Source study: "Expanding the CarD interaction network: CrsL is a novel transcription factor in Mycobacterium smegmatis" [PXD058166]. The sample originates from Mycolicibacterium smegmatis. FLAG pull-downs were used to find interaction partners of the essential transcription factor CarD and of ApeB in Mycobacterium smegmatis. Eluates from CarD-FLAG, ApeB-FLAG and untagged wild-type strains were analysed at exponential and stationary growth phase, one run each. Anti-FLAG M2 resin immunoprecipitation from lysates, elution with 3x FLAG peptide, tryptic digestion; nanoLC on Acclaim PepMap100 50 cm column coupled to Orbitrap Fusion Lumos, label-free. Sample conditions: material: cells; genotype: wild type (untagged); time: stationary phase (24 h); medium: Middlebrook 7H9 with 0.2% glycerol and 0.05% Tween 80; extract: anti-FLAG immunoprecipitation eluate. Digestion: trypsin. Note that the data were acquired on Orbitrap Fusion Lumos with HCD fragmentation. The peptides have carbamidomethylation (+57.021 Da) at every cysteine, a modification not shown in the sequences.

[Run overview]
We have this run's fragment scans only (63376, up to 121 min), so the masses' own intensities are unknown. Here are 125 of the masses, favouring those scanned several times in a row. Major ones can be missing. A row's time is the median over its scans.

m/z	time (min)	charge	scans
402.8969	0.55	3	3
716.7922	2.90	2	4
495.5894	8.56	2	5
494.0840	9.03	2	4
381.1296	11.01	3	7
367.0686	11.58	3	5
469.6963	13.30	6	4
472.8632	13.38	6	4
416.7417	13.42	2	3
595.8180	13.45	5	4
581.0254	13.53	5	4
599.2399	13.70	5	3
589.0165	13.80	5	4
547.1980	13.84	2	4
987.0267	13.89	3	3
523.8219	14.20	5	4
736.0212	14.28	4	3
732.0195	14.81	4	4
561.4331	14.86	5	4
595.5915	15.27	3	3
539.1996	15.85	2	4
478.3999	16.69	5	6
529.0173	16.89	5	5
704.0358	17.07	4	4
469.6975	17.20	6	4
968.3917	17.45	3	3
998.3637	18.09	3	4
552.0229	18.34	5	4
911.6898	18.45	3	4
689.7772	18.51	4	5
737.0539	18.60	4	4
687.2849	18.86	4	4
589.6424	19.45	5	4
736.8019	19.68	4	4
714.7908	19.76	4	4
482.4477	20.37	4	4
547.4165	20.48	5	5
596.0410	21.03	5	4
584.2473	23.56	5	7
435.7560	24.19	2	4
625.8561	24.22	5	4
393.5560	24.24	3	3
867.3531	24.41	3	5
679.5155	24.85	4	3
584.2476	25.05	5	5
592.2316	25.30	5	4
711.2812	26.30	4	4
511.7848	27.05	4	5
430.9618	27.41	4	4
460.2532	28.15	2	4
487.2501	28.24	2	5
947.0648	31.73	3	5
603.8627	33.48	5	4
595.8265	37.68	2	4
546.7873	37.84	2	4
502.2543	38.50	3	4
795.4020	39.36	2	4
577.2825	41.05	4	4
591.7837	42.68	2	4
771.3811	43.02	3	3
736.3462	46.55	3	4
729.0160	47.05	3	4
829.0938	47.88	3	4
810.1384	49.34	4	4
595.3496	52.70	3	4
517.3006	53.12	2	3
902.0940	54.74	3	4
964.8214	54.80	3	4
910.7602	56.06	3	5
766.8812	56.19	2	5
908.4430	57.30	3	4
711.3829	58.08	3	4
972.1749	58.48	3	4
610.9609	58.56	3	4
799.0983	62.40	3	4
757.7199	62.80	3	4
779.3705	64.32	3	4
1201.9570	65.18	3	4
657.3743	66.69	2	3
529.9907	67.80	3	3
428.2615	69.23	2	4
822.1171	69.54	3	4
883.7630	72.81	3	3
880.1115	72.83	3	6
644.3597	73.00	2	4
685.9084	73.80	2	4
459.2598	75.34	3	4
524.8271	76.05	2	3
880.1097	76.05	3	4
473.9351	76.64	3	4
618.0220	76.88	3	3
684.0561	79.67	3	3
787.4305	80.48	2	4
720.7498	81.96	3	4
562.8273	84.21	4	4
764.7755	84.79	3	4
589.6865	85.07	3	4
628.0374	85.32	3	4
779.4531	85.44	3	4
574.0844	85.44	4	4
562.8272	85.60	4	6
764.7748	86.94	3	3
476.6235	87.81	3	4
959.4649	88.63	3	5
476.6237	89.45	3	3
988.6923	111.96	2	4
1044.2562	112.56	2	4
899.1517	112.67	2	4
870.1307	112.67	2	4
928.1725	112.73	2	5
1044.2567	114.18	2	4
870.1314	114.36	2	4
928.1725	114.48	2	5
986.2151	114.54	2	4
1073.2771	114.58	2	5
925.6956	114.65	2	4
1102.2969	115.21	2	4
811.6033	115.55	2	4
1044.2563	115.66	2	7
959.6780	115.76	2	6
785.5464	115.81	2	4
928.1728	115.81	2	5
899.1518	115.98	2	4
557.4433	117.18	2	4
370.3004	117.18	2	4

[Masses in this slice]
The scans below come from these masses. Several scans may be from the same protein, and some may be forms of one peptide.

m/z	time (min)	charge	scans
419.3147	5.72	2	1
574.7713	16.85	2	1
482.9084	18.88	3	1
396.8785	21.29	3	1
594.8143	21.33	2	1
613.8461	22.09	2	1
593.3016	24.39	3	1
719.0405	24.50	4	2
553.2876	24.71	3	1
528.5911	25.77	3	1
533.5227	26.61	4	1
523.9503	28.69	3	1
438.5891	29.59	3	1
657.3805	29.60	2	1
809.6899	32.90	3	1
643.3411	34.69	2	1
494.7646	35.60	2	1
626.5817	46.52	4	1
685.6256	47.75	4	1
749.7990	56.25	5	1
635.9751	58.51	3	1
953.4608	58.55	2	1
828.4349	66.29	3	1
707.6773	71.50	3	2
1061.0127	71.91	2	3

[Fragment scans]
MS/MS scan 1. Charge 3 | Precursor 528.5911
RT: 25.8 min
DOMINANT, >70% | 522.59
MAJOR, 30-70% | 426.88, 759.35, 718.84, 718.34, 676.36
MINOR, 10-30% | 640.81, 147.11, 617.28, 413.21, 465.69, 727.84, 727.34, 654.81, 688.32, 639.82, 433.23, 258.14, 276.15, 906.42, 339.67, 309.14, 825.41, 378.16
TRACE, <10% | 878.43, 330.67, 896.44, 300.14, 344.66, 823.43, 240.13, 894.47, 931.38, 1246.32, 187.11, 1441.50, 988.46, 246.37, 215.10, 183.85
Assignments: no assignments
Peptide candidates: unidentified

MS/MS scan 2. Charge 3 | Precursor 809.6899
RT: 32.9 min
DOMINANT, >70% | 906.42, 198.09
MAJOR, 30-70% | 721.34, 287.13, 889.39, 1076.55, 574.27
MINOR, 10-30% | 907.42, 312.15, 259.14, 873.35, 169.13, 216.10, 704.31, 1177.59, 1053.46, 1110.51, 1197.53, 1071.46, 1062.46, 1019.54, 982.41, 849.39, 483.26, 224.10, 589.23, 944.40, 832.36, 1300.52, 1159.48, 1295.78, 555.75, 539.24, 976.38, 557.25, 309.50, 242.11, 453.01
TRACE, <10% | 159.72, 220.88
Assignments:
y5	574.27
y6	721.34
y7	849.39
y10	1110.51
y10 2+	555.75
y11	1197.53
b3	216.10
b4	287.13
b6	483.26
b13	1159.48
y5-NH3	557.25
y6-NH3	704.31
y7-NH3	832.36
y8-NH3	889.39
b3-H2O	198.09
b15-NH3	1300.52
b22-H2O 2+	1053.46
a4	259.14
internal PVD	312.15
Peptide candidates:
  GSAAPVDSSANSDASGFGQFNRGNN (0.90)
Source protein: Cell wall synthesis protein Wag31 (wag31, A0R006)

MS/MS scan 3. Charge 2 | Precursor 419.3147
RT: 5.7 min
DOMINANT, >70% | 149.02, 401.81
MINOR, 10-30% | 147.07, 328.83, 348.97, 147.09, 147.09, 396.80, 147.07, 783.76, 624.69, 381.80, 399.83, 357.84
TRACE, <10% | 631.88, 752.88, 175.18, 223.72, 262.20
Assignments: no assignments
Peptide candidates: unidentified

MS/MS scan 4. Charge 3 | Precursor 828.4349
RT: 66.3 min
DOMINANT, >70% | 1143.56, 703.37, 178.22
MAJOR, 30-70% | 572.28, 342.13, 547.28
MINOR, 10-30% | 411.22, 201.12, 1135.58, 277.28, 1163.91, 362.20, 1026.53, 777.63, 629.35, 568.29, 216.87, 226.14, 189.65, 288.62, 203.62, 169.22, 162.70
Assignments:
y4	362.20
y6	547.28
y8	703.37
y12	1143.56
y12 2+	572.28
b6	629.35
b4-H2O	411.22
a2	201.12
internal EPD	342.13
Peptide candidates:
  EVTVLSLAEIGVEPDEVGVANAGSK (0.60)
  anything else (0.40)
Source protein: Electron transfer flavoprotein subunit beta (etfB, I7G6A9), if the peptide is right

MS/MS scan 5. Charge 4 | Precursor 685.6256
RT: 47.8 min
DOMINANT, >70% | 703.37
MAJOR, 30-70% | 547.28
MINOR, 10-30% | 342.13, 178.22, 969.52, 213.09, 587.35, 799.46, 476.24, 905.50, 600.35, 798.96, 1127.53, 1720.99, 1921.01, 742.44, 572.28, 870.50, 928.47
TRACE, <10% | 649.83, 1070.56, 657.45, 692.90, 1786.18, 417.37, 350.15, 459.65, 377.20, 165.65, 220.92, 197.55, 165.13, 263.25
Assignments:
y5	476.24
y6	547.28
y8	703.37
y12 2+	572.28
b15 2+	798.96
b18 2+	969.52
b18-NH3	1921.01
internal PD	213.09
internal EPD	342.13
b15 2+ iso1	799.46
Peptide candidates:
  KKEVTVLSLAEIGVEPDEVGVANAGSK (0.60)
  anything else (0.40)
Source protein: Electron transfer flavoprotein subunit beta (etfB, I7G6A9), if the peptide is right

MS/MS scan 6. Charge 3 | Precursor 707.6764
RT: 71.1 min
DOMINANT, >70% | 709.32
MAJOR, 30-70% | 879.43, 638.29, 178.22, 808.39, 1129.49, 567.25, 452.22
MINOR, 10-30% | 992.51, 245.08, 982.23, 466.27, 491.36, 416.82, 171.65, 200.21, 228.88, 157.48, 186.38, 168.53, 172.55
Assignments:
y3	452.22
y4	567.25
y5	638.29
y6	709.32
y7	808.39
y8	879.43
y9	992.51
b11	1129.49
internal DE	245.08
Peptide candidates:
  GVDESDVLQDAIAVAADYNR (0.90)
Source protein: Acetamidase/Formamidase (MSMEI_5212, I7GDZ0)

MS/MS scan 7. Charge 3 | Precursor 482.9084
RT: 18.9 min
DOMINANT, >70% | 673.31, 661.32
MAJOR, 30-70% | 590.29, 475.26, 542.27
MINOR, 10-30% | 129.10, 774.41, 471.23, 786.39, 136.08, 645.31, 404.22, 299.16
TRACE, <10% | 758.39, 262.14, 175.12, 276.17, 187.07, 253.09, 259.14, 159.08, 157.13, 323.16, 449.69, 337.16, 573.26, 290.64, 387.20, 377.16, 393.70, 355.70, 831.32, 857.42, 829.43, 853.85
Assignments:
y1	175.12
y2	276.17
y3	404.22
y4	475.26
y5	590.29
y6	661.32
y7	774.41
b4	471.23
b5	542.27
b6	673.31
b6 2+	337.16
b7	786.39
b7 2+	393.70
b8	857.42
y2-NH3	259.14
y3-NH3	387.20
y5-NH3	573.26
a6	645.31
a7	758.39
a8	829.43
internal AD-CO	159.08
internal AD	187.07
Peptide candidates:
  QRADAMLADAQTR (0.99)
Source protein: Cell wall synthesis protein Wag31 (wag31, A0R006)

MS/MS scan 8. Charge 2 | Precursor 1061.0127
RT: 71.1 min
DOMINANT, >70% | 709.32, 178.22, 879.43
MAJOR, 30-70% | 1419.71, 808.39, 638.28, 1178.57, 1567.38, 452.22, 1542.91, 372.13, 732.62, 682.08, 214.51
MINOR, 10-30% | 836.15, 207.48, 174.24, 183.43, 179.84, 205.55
Same neutral mass as scan 6, at another charge and at about the same time. The peaks in common include that scan's y3, y5, y6, y7 and y8.
Assignments:
y3	452.22
y5	638.28
y6	709.32
y7	808.39
y8	879.43
y11	1178.57
y13	1419.71
Peptide candidates:
  GVDESDVLQDAIAVAADYNR (0.90)
Source protein: Acetamidase/Formamidase (MSMEI_5212, I7GDZ0)

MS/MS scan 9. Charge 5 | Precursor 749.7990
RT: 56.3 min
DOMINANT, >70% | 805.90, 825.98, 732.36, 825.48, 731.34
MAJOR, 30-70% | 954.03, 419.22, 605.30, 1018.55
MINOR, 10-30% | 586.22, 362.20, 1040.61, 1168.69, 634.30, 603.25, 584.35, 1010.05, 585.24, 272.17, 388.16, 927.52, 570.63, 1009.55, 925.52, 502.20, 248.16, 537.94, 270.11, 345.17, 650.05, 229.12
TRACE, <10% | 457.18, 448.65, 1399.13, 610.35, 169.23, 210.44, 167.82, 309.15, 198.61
Assignments:
y2	272.17
y5	584.35
y8	927.52
y9	1040.61
y10	1168.69
y15 2+	825.48
y17 2+	925.52
y18 2+	954.03
y19 2+	1018.55
b12 2+	634.30
b14 2+	732.36
b15 2+	805.90
b16 3+	570.63
y19-H2O 2+	1009.55
internal VE	229.12
internal DGP	270.11
internal PGDVLK	610.35
y15 2+ iso1	825.98
y19-H2O 2+ iso1	1010.05
Peptide candidates:
  NFDKDGPHVVTGPVFVEGAEPGDVLKIETLQAIPR (0.90)
Source protein: Acetamidase/Formamidase (MSMEI_5212, I7GDZ0)

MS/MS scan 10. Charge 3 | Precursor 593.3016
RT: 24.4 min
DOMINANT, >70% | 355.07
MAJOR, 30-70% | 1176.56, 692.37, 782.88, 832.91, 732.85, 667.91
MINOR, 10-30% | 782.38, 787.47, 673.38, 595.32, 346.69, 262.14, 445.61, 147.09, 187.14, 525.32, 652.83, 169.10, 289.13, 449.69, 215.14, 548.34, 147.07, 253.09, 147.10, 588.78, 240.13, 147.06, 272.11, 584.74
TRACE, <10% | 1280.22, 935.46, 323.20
Assignments:
y5	595.32
y6	692.37
y6 2+	346.69
y9	935.46
y12	1176.56
y12 2+	588.78
y13 2+	652.83
y14 2+	732.85
y15 2+	782.38
y16 2+	832.91
b2	215.14
a2	187.14
internal AP	169.10
internal CK	289.13
y15 2+ iso1	782.88
Peptide candidates:
  LTVCKPGSGDAPSVAYR (0.99)
Source protein: Acetamidase/Formamidase (MSMEI_5212, I7GDZ0)

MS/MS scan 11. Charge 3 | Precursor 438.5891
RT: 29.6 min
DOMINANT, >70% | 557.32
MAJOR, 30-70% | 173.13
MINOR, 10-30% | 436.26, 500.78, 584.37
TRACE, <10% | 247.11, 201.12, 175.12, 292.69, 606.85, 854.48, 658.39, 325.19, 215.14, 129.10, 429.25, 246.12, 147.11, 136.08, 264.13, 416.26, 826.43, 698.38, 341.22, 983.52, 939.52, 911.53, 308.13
Assignments:
y1	175.12
y3	416.26
y5	658.39
y7 2+	436.26
y8 2+	500.78
y9 2+	557.32
y10 2+	606.85
b2	201.12
y7-NH3	854.48
y8-NH3	983.52
a2	173.13
Peptide candidates:
  TVLEGRLEQLR (0.99)
Source protein: Cell wall synthesis protein Wag31 (wag31, A0R006)

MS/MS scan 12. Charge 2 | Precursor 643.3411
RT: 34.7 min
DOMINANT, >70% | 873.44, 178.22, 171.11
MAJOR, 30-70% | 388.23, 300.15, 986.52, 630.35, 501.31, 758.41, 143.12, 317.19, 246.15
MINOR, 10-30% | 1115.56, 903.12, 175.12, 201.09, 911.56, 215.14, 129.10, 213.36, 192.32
Assignments:
y1	175.12
y2	246.15
y3	317.19
y4	388.23
y5	501.31
y6	630.35
y7	758.41
y8	873.44
y9	986.52
y10	1115.56
b2	171.11
b3	300.15
a2	143.12
internal AE	201.09
Peptide candidates:
  VAELDQELAAAR (0.99)
Source protein: Cell wall synthesis protein Wag31 (wag31, A0R006)

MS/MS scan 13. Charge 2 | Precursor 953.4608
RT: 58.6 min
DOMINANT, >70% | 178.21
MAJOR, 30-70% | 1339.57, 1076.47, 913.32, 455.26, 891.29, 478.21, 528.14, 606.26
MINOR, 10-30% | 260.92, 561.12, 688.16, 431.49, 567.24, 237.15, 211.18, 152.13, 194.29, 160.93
Assignments:
y4	478.21
y5	606.26
y9	1076.47
b5	455.26
Peptide candidates:
  AVVNALDFLQNDQGMDR (0.90)
Source protein: Acetamidase/Formamidase (MSMEI_5212, I7GDZ0)

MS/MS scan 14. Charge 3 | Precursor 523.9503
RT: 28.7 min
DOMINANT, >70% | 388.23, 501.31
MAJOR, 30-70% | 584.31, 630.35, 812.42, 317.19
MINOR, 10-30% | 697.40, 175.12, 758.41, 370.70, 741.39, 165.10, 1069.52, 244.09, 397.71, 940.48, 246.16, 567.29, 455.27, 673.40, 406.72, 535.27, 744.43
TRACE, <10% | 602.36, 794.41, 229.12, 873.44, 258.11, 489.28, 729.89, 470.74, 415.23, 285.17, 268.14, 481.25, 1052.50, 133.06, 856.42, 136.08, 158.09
Compared with scan 12, this peptide measures about 284.16 Da heavier. Shared peaks include scan 12's y1, y2, y3, y4, y5, y6, y7 and y8. Moved by the same mass: scan 12's b2 to 455.27 (b4 here), b3 to 584.31 (b5 here).
Assignments:
y1	175.12
y2	246.16
y3	317.19
y4	388.23
y5	501.31
y6	630.35
y7	758.41
y8	873.44
b2	285.17
b4	455.27
b5	584.31
b6	697.40
b7	812.42
b7 2+	406.72
b8	940.48
b8 2+	470.74
b9	1069.52
b9 2+	535.27
y1-NH3	158.09
y7-NH3	741.39
y7-H2O 2+	370.70
y8-NH3	856.42
b2-NH3	268.14
b5-NH3	567.29
b7-H2O	794.41
b7-H2O 2+	397.71
b9-NH3	1052.50
internal LD	229.12
internal DQ	244.09
internal QE	258.11
Peptide candidates:
  QRVAELDQELAAAR (0.99)
Source protein: Cell wall synthesis protein Wag31 (wag31, A0R006)
Looks chimeric with: FQGFEVHTASNGAAALDKAR/4 at m/z 523.27, with y4 489.28, y5 602.36, y6 673.40, y7 744.43

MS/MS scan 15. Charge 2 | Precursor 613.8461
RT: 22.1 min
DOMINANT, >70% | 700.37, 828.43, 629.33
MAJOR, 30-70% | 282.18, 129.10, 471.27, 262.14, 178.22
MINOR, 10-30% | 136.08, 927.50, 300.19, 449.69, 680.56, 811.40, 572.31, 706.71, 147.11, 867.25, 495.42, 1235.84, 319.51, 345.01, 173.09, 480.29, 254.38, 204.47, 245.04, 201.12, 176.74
Assignments:
y4	471.27
y5	572.31
y6	629.33
y7	700.37
y8	828.43
y9	927.50
b2	201.12
b3	300.19
y8-NH3	811.40
b3-H2O	282.18
Peptide candidates:
  LSVVQAGTPAQR (0.99)
Source protein: DNA 3'-5' helicase (MSMEI_5776, I7GFW3)

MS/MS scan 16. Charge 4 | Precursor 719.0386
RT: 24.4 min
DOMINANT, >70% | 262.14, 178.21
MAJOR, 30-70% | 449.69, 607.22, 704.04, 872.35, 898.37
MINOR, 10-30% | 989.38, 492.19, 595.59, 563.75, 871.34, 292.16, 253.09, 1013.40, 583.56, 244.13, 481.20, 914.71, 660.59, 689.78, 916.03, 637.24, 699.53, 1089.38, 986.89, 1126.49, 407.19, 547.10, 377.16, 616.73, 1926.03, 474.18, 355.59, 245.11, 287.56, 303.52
Assignments: no assignments
Peptide candidates: no reliable match

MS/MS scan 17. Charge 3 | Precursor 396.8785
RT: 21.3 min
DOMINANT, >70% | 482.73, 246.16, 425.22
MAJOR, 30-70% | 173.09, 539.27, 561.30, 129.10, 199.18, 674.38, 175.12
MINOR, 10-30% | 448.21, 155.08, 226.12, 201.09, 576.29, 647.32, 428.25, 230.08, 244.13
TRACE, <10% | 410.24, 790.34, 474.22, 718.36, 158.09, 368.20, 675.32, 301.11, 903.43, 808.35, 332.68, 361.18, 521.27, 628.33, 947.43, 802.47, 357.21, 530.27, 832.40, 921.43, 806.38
Assignments:
y1	175.12
y2	246.16
y3	361.18
y4	448.21
y5	561.30
y6	674.38
y7	802.47
b2	201.09
b6	628.33
y1-NH3	158.09
a2	173.09
a3	244.13
internal DKL	357.21
internal ADKL	428.25
Peptide candidates:
  AEADKLLSDAR (0.99)
Source protein: Cell wall synthesis protein Wag31 (wag31, A0R006)

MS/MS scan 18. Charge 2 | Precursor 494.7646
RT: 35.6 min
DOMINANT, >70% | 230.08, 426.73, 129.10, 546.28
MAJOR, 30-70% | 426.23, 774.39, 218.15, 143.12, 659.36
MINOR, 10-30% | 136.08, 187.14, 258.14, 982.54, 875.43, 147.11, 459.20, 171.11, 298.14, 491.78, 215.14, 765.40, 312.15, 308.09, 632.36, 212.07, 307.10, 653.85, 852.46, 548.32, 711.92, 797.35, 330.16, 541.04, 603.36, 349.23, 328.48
Assignments:
y5	546.28
y6	659.36
y7	774.39
y8	875.43
b2	215.14
b3	330.16
b3-H2O	312.15
a2	187.14
Peptide candidates:
  LTDLGWGAR (0.99)
Source protein: DNA 3'-5' helicase (MSMEI_5776, I7GFW3)

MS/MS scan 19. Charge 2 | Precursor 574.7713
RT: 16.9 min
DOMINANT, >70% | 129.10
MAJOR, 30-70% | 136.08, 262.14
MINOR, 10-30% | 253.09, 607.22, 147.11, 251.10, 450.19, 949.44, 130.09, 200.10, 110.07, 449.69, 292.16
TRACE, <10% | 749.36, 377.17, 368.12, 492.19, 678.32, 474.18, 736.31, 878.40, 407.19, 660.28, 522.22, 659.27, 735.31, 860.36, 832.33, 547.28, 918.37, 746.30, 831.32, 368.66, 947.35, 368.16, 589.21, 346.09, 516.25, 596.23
Assignments:
y5	547.28
y6	678.32
y7	749.36
y8	878.40
y9	949.44
b2	200.10
Peptide candidates:
  AQAEAMVSDAR (0.90)
Source protein: Cell wall synthesis protein Wag31 (wag31, A0R006)

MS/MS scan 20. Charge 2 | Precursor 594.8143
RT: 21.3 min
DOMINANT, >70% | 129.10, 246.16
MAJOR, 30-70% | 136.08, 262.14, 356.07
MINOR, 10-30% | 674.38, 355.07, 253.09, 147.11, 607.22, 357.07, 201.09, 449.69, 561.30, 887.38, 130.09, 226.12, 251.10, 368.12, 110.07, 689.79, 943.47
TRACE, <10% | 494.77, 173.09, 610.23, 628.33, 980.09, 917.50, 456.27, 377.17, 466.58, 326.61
The same neutral mass as scan 17, in a different charge state and at about the same time. Shared peaks include that scan's b2, b6, y2, y5 and y6.
Assignments:
y2	246.16
y5	561.30
y6	674.38
y8	917.50
y9 2+	494.77
b2	201.09
b6	628.33
b9	943.47
a2	173.09
Peptide candidates:
  AEADKLLSDAR (0.99)
Source protein: Cell wall synthesis protein Wag31 (wag31, A0R006)

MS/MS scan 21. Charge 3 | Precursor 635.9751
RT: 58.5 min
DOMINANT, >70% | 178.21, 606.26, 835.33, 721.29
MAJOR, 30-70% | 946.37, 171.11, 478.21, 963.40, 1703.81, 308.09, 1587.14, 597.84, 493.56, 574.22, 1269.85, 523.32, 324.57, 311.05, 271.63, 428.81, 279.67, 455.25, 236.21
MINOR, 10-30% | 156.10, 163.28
Assignments:
y4	478.21
y5	606.26
y6	721.29
y7	835.33
y8	963.40
b2	171.11
y8-NH3	946.37
Peptide candidates:
  AVVNALDFLQNDQGMDR (0.90)
Source protein: Acetamidase/Formamidase (MSMEI_5212, I7GDZ0)

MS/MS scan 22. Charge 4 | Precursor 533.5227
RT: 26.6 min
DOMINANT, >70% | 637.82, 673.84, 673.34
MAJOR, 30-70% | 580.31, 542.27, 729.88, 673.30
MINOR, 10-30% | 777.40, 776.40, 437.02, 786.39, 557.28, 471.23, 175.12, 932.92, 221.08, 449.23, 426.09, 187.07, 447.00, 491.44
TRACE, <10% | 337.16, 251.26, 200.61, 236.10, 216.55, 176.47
Relative to scan 7, the neutral mass is about 684.36 Da heavier. Shared peaks include that scan's b4, b5, b6, b6 2+, b7 and y1.
Assignments:
y1	175.12
y10 2+	580.31
y11 2+	637.82
y12 2+	673.34
y12 3+	449.23
y13 2+	729.88
b4	471.23
b5	542.27
b6	673.30
b6 2+	337.16
b7	786.39
internal AD	187.07
y12 2+ iso1	673.84
Peptide candidates:
  QRADAMLADAQTRSEAQLR (0.90)
Source protein: Cell wall synthesis protein Wag31 (wag31, A0R006)

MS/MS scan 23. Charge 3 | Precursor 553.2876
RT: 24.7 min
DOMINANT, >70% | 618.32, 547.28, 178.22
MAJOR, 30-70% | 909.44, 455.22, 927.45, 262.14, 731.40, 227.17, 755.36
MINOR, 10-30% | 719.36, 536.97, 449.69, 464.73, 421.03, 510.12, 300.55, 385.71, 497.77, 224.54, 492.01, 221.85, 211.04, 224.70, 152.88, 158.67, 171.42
Assignments:
y5	547.28
y6	618.32
y7	731.40
b7	755.36
b9	927.45
b9-H2O	909.44
b9-H2O 2+	455.22
Peptide candidates:
  RPTAVDDATLAATAER (0.90)
Source protein: DNA 3'-5' helicase (MSMEI_5776, I7GFW3)

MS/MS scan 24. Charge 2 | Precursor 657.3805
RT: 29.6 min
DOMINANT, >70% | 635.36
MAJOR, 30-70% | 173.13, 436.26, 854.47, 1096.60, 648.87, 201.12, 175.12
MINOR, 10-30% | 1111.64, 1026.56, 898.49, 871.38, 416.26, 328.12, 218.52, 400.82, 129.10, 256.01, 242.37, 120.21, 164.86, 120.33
Same neutral mass as scan 11, in a different charge state and at about the same time. Shared peaks include that scan's b2, y1, y3 and y7 2+.
Assignments:
y1	175.12
y3	416.26
y7 2+	436.26
b2	201.12
b8	898.49
b9	1026.56
y7-NH3	854.47
y9-NH3	1096.60
a2	173.13
prec-NH3 2+	648.87
Peptide candidates:
  TVLEGRLEQLR (0.99)
Source protein: Cell wall synthesis protein Wag31 (wag31, A0R006)

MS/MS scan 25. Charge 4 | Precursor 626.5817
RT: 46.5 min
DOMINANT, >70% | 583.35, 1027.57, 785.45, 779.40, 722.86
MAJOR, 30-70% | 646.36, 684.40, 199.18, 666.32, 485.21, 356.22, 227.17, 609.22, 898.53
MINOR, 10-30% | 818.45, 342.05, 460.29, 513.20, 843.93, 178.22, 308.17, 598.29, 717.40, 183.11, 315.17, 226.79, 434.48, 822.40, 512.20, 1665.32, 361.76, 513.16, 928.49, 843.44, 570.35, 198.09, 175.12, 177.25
Assignments:
y1	175.12
y4	460.29
y5	646.36
y6	717.40
y7	818.45
b3	308.17
b8	822.40
b13 2+	666.32
b14 2+	722.86
b15 2+	779.40
b16 2+	843.44
y5-NH3 2+	315.17
y8-H2O	928.49
b16 2+ iso1	843.93
Peptide candidates:
  AVHVKDDGLHGSDLIQTAWTLAR (0.90)
Source protein: Electron transfer flavoprotein subunit beta (etfB, I7G6A9)
Looks chimeric with: LLELTTPTPLR/2 at m/z 627.38, with b2 227.17, b3 356.22, b5 570.35, y5 583.35, y6 684.40, y7 785.45, y8 898.53, y9 1027.57

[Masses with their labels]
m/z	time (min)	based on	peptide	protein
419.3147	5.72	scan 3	no label	-
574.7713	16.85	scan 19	AQAEAMVSDAR	wag31
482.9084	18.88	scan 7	QRADAMLADAQTR	wag31
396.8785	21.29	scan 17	AEADKLLSDAR	wag31
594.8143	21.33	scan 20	AEADKLLSDAR	wag31
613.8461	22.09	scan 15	LSVVQAGTPAQR	DNA 3'-5' helicase (I7GFW3)
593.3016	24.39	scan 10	LTVCKPGSGDAPSVAYR	Acetamidase/Formamidase (I7GDZ0)
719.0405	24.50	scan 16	no label	-
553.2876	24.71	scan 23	RPTAVDDATLAATAER	DNA 3'-5' helicase (I7GFW3)
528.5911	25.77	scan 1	no label	-
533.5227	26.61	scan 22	QRADAMLADAQTRSEAQLR	wag31
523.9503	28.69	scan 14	QRVAELDQELAAAR	wag31
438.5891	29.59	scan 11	TVLEGRLEQLR	wag31
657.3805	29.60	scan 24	TVLEGRLEQLR	wag31
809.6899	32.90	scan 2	GSAAPVDSSANSDASGFGQFNRGNN	wag31
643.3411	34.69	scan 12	VAELDQELAAAR	wag31
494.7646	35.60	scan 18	LTDLGWGAR	DNA 3'-5' helicase (I7GFW3)
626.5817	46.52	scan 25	AVHVKDDGLHGSDLIQTAWTLAR	etfB
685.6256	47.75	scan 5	KKEVTVLSLAEIGVEPDEVGVANAGSK (uncertain)	etfB, if the peptide is right
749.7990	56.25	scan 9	NFDKDGPHVVTGPVFVEGAEPGDVLKIETLQAIPR	Acetamidase/Formamidase (I7GDZ0)
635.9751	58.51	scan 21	AVVNALDFLQNDQGMDR	Acetamidase/Formamidase (I7GDZ0)
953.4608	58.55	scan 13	AVVNALDFLQNDQGMDR	Acetamidase/Formamidase (I7GDZ0)
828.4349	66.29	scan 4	EVTVLSLAEIGVEPDEVGVANAGSK (uncertain)	etfB, if the peptide is right
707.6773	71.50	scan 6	GVDESDVLQDAIAVAADYNR	Acetamidase/Formamidase (I7GDZ0)
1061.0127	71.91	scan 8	GVDESDVLQDAIAVAADYNR	Acetamidase/Formamidase (I7GDZ0)

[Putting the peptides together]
- Scans 2, 7, 11, 12, 14, 17, 19, 20, 22 and 24: 8 peptides of Cell wall synthesis protein Wag31 (wag31, A0R006). These scans cover residues 51-64, 133-154, 166-184, 213-223 and 248-272 of its 272 residues.
- Scans 6, 8, 9, 10, 13 and 21: 4 peptides of Acetamidase/Formamidase (MSMEI_5212, I7GDZ0). These scans cover residues 165-184, 188-222, 383-399 and 435-451 of its 487 residues.
- Scans 15, 18 and 23: 3 peptides of DNA 3'-5' helicase (MSMEI_5776, I7GFW3). These scans cover residues 220-231, 486-501 and 543-551 of its 691 residues.